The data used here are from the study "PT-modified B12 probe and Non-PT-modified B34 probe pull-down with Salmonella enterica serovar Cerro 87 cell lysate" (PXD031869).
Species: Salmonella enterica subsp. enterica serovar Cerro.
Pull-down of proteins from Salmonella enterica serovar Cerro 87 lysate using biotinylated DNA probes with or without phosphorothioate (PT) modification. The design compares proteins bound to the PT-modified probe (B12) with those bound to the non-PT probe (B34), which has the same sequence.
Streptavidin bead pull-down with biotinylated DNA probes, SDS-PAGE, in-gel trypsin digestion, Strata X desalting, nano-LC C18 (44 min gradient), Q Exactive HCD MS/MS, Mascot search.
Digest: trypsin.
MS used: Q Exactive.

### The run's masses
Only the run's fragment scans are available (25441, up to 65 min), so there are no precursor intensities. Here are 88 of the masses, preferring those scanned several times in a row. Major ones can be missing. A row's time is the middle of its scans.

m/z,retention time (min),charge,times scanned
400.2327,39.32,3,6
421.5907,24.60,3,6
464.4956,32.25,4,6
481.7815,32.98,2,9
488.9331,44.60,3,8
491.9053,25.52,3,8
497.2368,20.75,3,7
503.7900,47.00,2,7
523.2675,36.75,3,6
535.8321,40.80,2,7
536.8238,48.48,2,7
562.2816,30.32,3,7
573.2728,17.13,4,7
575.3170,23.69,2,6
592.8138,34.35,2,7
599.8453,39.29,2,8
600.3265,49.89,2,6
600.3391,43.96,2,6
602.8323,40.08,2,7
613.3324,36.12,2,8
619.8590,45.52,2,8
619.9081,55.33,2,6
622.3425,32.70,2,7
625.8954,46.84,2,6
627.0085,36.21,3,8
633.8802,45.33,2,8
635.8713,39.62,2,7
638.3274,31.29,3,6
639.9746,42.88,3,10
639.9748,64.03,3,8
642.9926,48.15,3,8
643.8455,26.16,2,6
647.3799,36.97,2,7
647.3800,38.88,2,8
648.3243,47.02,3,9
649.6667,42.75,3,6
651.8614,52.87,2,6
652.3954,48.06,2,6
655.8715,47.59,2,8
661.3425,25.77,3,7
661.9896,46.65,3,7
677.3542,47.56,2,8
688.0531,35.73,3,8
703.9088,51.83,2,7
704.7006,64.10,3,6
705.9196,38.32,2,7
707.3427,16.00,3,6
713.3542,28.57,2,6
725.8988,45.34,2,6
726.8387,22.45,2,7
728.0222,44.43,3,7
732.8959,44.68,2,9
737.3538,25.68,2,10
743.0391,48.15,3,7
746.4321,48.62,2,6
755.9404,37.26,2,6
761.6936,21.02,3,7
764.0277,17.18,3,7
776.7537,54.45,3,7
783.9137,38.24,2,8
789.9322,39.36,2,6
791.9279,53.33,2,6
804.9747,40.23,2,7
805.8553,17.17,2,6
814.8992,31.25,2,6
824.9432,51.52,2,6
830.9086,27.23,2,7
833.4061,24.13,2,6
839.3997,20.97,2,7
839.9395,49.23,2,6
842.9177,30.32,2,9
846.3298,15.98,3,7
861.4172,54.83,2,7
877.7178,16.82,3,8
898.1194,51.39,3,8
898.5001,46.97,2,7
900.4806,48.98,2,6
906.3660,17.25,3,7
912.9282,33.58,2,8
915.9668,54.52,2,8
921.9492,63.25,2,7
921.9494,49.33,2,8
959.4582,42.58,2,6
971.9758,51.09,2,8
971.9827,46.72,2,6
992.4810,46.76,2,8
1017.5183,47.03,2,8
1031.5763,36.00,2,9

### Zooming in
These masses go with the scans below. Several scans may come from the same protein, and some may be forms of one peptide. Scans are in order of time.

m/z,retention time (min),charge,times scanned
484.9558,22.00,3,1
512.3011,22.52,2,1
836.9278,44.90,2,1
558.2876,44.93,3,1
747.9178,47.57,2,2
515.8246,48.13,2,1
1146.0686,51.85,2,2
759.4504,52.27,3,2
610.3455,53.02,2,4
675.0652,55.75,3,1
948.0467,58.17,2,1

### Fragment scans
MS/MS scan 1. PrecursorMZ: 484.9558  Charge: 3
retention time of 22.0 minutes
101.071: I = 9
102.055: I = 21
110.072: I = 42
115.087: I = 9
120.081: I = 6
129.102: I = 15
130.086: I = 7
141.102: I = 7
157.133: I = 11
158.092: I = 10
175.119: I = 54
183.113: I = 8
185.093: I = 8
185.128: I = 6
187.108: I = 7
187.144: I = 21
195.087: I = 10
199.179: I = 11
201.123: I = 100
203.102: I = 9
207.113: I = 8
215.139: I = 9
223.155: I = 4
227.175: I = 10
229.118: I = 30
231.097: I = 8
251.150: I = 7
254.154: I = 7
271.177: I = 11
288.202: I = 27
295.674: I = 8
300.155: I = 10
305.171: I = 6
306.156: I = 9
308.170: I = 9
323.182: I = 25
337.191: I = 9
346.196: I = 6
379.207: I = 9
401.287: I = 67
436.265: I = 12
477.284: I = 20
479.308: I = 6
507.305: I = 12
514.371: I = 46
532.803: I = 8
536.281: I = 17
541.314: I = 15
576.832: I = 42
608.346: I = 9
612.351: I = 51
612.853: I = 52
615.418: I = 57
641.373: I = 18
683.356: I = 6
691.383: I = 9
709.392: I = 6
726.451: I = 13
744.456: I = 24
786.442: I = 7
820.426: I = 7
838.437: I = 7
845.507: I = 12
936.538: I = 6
Plausible peptides:
- KGHIATTETLLIR, 99%
Peak assignments:
  175.119 y1
  288.202 y2
  401.287 y3
  514.371 y4
  615.418 y5
  744.456 y6
  845.507 y7
  323.182 b3
  436.265 b4
  507.305 b5
  254.154 b5^2
  608.346 b6
  709.392 b7
  838.437 b8
  158.092 y1-17
  271.177 y2-17
  726.451 y6-18
  305.171 b3-18
  306.156 b3-17
  295.674 b6-18^2
  691.383 b7-18
  346.196 b7-18^2
  820.426 b8-18
  479.308 a5
  157.133 int. IA-28
  185.093 int. TT-18
  185.128 int. IA
  187.144 int. TL-28
  195.087 int. GH
  199.179 int. LL-28
  203.102 int. TT
  215.139 int. TL
  223.155 int. HI-28
  227.175 int. LL
  231.097 int. TE
  251.150 int. HI
  308.170 int. GHI
  379.207 int. GHIA
  102.055 immonium E
  110.072 immonium H

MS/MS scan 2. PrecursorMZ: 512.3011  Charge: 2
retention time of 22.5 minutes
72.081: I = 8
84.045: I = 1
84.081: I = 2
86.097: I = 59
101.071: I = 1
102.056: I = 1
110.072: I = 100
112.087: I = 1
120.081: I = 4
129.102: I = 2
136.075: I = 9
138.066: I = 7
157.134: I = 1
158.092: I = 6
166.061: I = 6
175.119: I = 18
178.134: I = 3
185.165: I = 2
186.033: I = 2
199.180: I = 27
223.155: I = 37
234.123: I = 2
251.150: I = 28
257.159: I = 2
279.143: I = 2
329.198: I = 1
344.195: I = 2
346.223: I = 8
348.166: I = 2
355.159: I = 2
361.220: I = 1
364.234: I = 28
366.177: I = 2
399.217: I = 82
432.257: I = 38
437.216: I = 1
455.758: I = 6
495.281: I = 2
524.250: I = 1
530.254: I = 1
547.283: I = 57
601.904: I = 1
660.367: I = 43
Plausible peptides:
- LIHIDASVR, 99%
Peak assignments:
  175.119 y1
  361.220 y3
  432.257 y4
  547.283 y5
  660.367 y6
  399.217 y7^2
  455.758 y8^2
  364.234 b3
  158.092 y1-17
  257.159 y2-17
  344.195 y3-17
  530.254 y5-17
  346.223 b3-18
  199.180 a2
  223.155 int. IH-28
  251.150 int. IH
  366.177 int. HID
  437.216 int. HIDA
  72.081 immonium V
  86.097 immonium L/I
  110.072 immonium H
  112.087 immonium R-17

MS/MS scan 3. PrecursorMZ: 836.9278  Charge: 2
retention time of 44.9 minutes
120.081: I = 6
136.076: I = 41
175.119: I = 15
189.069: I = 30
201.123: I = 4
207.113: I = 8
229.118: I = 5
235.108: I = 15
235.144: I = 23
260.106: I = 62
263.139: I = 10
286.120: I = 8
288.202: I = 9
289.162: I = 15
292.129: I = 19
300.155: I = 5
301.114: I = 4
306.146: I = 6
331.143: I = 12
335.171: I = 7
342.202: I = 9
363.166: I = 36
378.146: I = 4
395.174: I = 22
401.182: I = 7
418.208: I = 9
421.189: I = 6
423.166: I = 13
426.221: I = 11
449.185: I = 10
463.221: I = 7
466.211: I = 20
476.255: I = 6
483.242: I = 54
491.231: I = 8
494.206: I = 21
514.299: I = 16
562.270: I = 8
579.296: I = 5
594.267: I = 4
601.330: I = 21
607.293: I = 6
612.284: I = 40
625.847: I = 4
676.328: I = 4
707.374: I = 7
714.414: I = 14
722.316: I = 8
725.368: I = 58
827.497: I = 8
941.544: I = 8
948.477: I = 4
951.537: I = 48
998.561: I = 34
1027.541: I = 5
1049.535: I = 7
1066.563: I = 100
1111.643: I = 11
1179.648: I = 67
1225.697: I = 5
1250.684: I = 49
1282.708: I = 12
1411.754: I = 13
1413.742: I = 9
Plausible peptides:
- MGAYAIDLLLEGHGGR, 99%
Peak assignments:
  175.119 y1
  289.162 y3
  426.221 y4
  483.242 y5
  612.284 y6
  725.368 y7
  951.537 y9
  1066.563 y10
  1179.648 y11
  1250.684 y12
  625.847 y12^2
  1413.742 y13
  707.374 y13^2
  189.069 b2
  260.106 b3
  423.166 b4
  494.206 b5
  607.293 b6
  722.316 b7
  948.477 b9
  466.211 y5-17
  1049.535 y10-17
  395.174 a4
  579.296 a6
  201.123 int. ID-28
  207.113 int. AY-28
  229.118 int. ID
  235.108 int. AY
  292.129 int. GAY
  300.155 int. AID
  306.146 int. AYA
  342.202 int. IDL
  363.166 int. GAYA
  463.221 int. YAID
  136.076 immonium Y

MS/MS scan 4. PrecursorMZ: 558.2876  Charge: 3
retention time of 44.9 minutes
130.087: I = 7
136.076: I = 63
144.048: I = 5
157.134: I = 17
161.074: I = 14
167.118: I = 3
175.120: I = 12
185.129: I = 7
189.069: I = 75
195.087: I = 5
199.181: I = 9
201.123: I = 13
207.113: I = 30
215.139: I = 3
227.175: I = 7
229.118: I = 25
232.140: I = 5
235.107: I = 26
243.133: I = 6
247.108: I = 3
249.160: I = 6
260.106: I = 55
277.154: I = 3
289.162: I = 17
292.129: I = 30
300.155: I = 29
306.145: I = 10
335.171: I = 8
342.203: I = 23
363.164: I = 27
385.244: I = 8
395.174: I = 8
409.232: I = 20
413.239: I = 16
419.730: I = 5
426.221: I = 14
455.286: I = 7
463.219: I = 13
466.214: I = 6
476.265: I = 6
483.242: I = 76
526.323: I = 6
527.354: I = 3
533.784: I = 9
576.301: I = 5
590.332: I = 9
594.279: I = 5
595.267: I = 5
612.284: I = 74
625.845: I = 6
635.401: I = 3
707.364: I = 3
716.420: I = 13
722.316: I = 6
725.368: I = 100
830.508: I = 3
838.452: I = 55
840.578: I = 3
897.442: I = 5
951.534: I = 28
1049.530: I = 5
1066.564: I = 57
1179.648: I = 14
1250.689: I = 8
Same neutral mass as scan 3, at another charge and at about the same time. The peaks in common include that scan's y5, y6, y7, y9, y10, y11, y12 and y12^2.
Plausible peptides:
- MGAYAIDLLLEGHGGR, 99%
Peak assignments:
  175.120 y1
  232.140 y2
  289.162 y3
  426.221 y4
  483.242 y5
  612.284 y6
  725.368 y7
  838.452 y8
  419.730 y8^2
  951.534 y9
  1066.564 y10
  533.784 y10^2
  1179.648 y11
  590.332 y11^2
  1250.689 y12
  625.845 y12^2
  189.069 b2
  260.106 b3
  722.316 b7
  466.214 y5-17
  594.279 y6-18
  1049.530 y10-17
  161.074 a2
  157.134 int. AI-28
  185.129 int. AI
  195.087 int. GH
  199.181 int. LL-28
  201.123 int. ID-28
  207.113 int. AY-28
  215.139 int. LE-28
  227.175 int. LL
  229.118 int. ID
  235.107 int. AY
  243.133 int. LE
  292.129 int. GAY
  300.155 int. AID
  306.145 int. AYA
  342.203 int. IDL
  363.164 int. GAYA
  413.239 int. AIDL
  455.286 int. IDLL
  463.219 int. YAID
  136.076 immonium Y

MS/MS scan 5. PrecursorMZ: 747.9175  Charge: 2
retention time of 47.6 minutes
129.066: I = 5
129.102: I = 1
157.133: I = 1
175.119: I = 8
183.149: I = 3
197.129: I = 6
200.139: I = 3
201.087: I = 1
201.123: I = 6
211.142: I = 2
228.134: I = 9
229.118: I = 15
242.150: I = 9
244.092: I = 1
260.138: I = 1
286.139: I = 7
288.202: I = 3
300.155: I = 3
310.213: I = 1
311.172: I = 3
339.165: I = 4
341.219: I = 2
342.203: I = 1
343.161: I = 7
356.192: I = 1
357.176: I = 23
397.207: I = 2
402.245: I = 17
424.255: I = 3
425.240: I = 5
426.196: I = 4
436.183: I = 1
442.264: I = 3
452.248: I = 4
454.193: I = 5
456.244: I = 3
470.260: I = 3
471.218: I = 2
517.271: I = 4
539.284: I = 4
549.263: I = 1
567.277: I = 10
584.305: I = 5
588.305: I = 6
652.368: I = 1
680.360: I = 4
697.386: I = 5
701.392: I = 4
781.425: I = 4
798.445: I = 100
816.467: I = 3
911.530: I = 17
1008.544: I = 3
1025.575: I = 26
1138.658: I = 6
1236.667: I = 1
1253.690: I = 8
Plausible peptides:
- GAIDLNLPLADNLR, 99%
Peak assignments:
  175.119 y1
  288.202 y2
  402.245 y3
  517.271 y4
  588.305 y5
  701.392 y6
  798.445 y7
  911.530 y8
  1025.575 y9
  1138.658 y10
  1253.690 y11
  129.066 b2
  242.150 b3
  357.176 b4
  470.260 b5
  584.305 b6
  697.386 b7
  781.425 y7-17
  1008.544 y9-17
  1236.667 y11-17
  339.165 b4-18
  452.248 b5-18
  567.277 b6-17
  680.360 b7-17
  442.264 a5
  183.149 int. LP-28
  200.139 int. LN-28
  201.123 int. ID-28
  211.142 int. LP
  228.134 int. LN
  229.118 int. ID
  300.155 int. AID
  341.219 int. LNL
  342.203 int. IDL
  343.161 int. DLN
  397.207 int. PLAD
  456.244 int. IDLN

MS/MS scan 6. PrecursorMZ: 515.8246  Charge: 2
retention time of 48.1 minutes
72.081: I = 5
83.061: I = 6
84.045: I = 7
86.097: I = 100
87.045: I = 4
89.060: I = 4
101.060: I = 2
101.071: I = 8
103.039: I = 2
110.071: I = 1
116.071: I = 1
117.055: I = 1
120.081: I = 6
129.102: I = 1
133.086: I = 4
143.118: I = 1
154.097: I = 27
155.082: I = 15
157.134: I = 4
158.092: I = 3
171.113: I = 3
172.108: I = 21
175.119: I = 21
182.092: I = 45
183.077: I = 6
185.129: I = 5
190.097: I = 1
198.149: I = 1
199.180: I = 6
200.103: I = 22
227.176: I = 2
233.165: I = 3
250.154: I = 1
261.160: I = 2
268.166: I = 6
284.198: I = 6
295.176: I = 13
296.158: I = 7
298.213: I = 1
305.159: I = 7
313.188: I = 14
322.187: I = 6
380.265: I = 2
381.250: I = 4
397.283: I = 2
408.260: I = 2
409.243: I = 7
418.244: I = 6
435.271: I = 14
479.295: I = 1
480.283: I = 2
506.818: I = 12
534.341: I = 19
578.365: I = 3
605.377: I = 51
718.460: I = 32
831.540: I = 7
Plausible peptides:
- AQLVLAFLR, 65%
- AQLLVAFLR, 25%
Two adjacent residues could be the other way round.
Peak assignments (best match):
  175.119 y1
  435.271 y3
  718.460 y6
  831.540 y7
  200.103 b2
  313.188 b3
  158.092 y1-17
  418.244 y3-17
  182.092 b2-18
  183.077 b2-17
  295.176 b3-18
  296.158 b3-17
  578.365 b6-18
  172.108 a2
  506.818 prec-18^2
  157.134 int. LA-28
  185.129 int. LA
  233.165 int. FL-28
  261.160 int. FL
  284.198 int. VLA
  397.283 int. LVLA
  72.081 immonium V
  84.045 immonium Q-17
  86.097 immonium L/I
  101.071 immonium Q
  120.081 immonium F

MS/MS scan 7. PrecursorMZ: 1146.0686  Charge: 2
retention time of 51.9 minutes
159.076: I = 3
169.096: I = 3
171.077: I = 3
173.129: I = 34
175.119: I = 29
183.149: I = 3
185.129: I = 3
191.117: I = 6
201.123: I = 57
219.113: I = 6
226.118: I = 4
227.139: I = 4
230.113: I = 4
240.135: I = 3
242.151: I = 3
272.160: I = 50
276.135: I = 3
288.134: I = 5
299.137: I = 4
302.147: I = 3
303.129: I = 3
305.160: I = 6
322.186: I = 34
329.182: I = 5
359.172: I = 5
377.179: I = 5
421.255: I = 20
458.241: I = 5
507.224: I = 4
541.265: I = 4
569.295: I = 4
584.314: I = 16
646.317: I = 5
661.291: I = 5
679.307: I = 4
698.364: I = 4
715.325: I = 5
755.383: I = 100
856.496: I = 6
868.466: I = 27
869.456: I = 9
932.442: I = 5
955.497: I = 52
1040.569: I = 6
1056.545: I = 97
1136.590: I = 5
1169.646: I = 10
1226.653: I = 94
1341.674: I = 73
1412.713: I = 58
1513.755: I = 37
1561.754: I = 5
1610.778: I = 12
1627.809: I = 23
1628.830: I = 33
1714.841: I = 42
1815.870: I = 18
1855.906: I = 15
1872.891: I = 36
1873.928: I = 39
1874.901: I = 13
Plausible peptides: unassigned

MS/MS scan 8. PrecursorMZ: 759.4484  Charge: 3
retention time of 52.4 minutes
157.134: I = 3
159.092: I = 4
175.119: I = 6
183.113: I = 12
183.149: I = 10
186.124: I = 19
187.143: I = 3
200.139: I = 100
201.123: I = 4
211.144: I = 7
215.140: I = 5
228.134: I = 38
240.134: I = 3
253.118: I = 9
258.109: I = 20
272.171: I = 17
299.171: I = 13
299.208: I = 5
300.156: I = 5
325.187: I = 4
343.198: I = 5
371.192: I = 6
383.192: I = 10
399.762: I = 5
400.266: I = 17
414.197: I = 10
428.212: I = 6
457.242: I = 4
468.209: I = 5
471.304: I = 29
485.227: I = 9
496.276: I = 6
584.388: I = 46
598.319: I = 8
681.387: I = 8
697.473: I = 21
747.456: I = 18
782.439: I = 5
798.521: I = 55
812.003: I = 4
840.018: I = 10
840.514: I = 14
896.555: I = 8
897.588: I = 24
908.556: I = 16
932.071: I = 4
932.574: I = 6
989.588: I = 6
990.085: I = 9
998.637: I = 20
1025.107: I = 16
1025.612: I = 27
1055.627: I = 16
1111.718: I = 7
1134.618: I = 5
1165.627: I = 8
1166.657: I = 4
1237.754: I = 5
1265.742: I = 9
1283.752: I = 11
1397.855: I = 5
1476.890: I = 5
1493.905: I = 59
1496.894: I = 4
Plausible peptides:
- NIADALGKPLGDLTVTILAKPR, 99%
Peak assignments:
  175.119 y1
  272.171 y2
  400.266 y3
  471.304 y4
  584.388 y5
  697.473 y6
  798.521 y7
  399.762 y7^2
  897.588 y8
  998.637 y9
  1111.718 y10
  1493.905 y14
  747.456 y14^2
  840.018 y16^2
  896.555 y17^2
  932.071 y18^2
  989.588 y19^2
  1025.107 y20^2
  228.134 b2
  299.171 b3
  414.197 b4
  598.319 b6
  1165.627 b12
  1476.890 y14-17
  468.209 b5-17
  200.139 a2
  183.113 int. TV-18
  183.149 int. PL-28
  186.124 int. GK
  187.143 int. LT-28
  201.123 int. TV
  211.144 int. PL
  215.140 int. LT
  258.109 int. ADA
  299.208 int. LGK
  300.156 int. IAD
  371.192 int. IADA
  383.192 int. PLGD
  496.276 int. PLGDL
  840.514 y16^2 M+1
  932.574 y18^2 M+1
  990.085 y19^2 M+1
  1025.612 y20^2 M+1

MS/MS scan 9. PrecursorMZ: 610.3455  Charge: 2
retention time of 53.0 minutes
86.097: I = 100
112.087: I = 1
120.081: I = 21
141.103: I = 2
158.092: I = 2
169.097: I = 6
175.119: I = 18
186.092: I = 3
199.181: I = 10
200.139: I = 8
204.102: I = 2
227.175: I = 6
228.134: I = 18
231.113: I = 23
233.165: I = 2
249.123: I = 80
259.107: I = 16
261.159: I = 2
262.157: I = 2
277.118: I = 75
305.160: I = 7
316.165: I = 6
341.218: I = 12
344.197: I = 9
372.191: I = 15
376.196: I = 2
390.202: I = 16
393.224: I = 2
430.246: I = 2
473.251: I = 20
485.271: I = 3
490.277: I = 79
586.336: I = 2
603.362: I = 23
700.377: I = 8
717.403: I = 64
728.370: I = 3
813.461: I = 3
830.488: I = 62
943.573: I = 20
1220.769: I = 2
Plausible peptides:
- EFILNIPAFR, 99%
Peak assignments:
  175.119 y1
  393.224 y3
  490.277 y4
  603.362 y5
  717.403 y6
  830.488 y7
  943.573 y8
  277.118 b2
  390.202 b3
  158.092 y1-17
  305.160 y2-17
  376.196 y3-17
  473.251 y4-17
  586.336 y5-17
  700.377 y6-17
  813.461 y7-17
  259.107 b2-18
  372.191 b3-18
  485.271 b4-18
  249.123 a2
  141.103 int. PA-28
  169.097 int. PA
  199.181 int. IL-28
  200.139 int. LN-28
  227.175 int. IL
  228.134 int. LN
  233.165 int. FI-28
  261.159 int. FI
  316.165 int. PAF
  341.218 int. ILN
  86.097 immonium L/I
  112.087 immonium R-17
  120.081 immonium F

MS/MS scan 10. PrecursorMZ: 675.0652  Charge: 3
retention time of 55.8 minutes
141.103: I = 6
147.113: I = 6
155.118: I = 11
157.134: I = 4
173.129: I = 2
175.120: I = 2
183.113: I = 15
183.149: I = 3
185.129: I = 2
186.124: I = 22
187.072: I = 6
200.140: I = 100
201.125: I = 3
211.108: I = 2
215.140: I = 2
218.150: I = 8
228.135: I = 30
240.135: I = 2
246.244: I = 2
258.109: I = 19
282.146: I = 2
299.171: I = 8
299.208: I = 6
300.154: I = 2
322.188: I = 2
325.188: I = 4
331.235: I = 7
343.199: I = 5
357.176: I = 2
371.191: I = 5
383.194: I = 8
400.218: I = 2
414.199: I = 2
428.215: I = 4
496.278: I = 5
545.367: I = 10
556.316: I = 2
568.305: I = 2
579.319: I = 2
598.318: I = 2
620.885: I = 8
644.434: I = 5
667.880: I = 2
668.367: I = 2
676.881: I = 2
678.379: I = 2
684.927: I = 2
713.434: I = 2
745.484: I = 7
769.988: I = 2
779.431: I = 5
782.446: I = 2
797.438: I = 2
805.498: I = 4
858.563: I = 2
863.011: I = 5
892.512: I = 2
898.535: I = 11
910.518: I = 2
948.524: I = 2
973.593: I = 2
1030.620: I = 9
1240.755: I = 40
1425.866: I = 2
Relative to scan 8, this peptide measures about 253.15 Da lighter. The peaks in common include scan 8's b2, b3, b4 and b6. Shifted by that mass: scan 8's y3 to 147.113 (y1 here), y4 to 218.150 (y2 here), y5 to 331.235 (y3 here), y7 to 545.367 (y5 here), y8 to 644.434 (y6 here).
Plausible peptides:
- NIADALGKPLGDLTVTILAK, 99%
Peak assignments:
  147.113 y1
  218.150 y2
  331.235 y3
  545.367 y5
  644.434 y6
  745.484 y7
  858.563 y8
  973.593 y9
  1030.620 y10
  1240.755 y12
  620.885 y12^2
  684.927 y13^2
  1425.866 y14
  713.434 y14^2
  769.988 y15^2
  805.498 y16^2
  863.011 y17^2
  898.535 y18^2
  228.135 b2
  299.171 b3
  414.199 b4
  598.318 b6
  201.125 y2-17
  211.108 b2-17
  282.146 b3-17
  200.140 a2
  157.134 int. IA-28
  185.129 int. IA
  186.124 int. GK
  187.072 int. AD
  215.140 int. LT
  258.109 int. ADA
  299.208 int. LGK
  300.154 int. IAD
  357.176 int. DALG
  371.191 int. IADA
  383.194 int. PLGD
  496.278 int. PLGDL

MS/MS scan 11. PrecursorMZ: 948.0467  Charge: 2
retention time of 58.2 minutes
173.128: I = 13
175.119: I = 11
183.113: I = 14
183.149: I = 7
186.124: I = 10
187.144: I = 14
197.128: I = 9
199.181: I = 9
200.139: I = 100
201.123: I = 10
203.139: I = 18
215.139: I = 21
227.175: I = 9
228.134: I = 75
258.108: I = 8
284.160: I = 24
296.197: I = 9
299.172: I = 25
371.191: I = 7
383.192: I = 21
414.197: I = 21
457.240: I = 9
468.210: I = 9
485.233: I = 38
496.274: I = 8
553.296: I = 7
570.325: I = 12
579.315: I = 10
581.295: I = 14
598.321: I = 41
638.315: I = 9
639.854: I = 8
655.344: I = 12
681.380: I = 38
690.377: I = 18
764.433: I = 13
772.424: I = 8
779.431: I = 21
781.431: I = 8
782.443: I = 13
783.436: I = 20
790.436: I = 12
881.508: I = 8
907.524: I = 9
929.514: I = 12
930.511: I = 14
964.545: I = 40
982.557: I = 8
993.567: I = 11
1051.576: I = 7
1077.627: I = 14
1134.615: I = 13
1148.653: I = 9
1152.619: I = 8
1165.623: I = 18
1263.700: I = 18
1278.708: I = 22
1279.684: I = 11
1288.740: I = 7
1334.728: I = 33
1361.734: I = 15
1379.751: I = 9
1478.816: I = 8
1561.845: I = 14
Compared with scan 10, this peptide measures about 128.09 Da lighter. Recurring here: scan 10's b2, b3, b4 and b6. Shifted by that mass: scan 10's y3 to 203.139 (y2 here).
Plausible peptides:
- NIADALGKPLGDLTVTILA, 99%
Peak assignments:
  203.139 y2
  228.134 b2
  299.172 b3
  414.197 b4
  485.233 b5
  598.321 b6
  655.344 b7
  783.436 b8
  993.567 b10
  1165.623 b12
  1278.708 b13
  639.854 b13^2
  1379.751 b14
  690.377 b14^2
  1478.816 b15
  790.436 b16^2
  468.210 b5-17
  581.295 b6-17
  638.315 b7-17
  1361.734 b14-18
  681.380 b14-18^2
  1561.845 b16-18
  781.431 b16-18^2
  200.139 a2
  457.240 a5
  570.325 a6
  173.128 int. TV-28
  183.113 int. TV-18
  186.124 int. GK
  187.144 int. LT-28
  197.128 int. LT-18
  199.181 int. IL-28
  201.123 int. TV
  215.139 int. LT
  227.175 int. IL
  258.108 int. ADA
  371.191 int. IADA
  383.192 int. PLGD
  496.274 int. PLGDL

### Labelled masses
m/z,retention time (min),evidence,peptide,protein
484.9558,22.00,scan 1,KGHIATTETLLIR,glpX
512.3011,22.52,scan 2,LIHIDASVR,Helix-turn-helix domain-containing protein (A0A2T9QCH8)
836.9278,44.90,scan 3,MGAYAIDLLLEGHGGR,pfkA
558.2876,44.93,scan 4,MGAYAIDLLLEGHGGR,pfkA
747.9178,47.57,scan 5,GAIDLNLPLADNLR,glpX
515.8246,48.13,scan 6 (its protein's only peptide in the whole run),AQLVLAFLR (uncertain),"DNA (cytosine-5-)-methyltransferase (A0A7Z1Q2U5), if the peptide is right (rests on one peptide)"
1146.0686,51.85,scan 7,unknown,-
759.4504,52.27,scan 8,NIADALGKPLGDLTVTILAKPR,glpX
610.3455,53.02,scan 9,EFILNIPAFR,Helix-turn-helix domain-containing protein (A0A2T9QCH8)
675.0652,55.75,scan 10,NIADALGKPLGDLTVTILAK,glpX
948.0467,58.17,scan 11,NIADALGKPLGDLTVTILA,glpX

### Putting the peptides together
- Scans 1, 5, 8, 10 and 11: 5 peptides of Fructose-1,6-bisphosphatase (glpX, A0A2T9Q575). These scans cover residues 131-166 and 297-309 of its 336 residues.
- Scans 2 and 9: 2 peptides of Helix-turn-helix domain-containing protein (A6E75_04495, A0A2T9QCH8). These scans cover residues 48-66 of its 130 residues.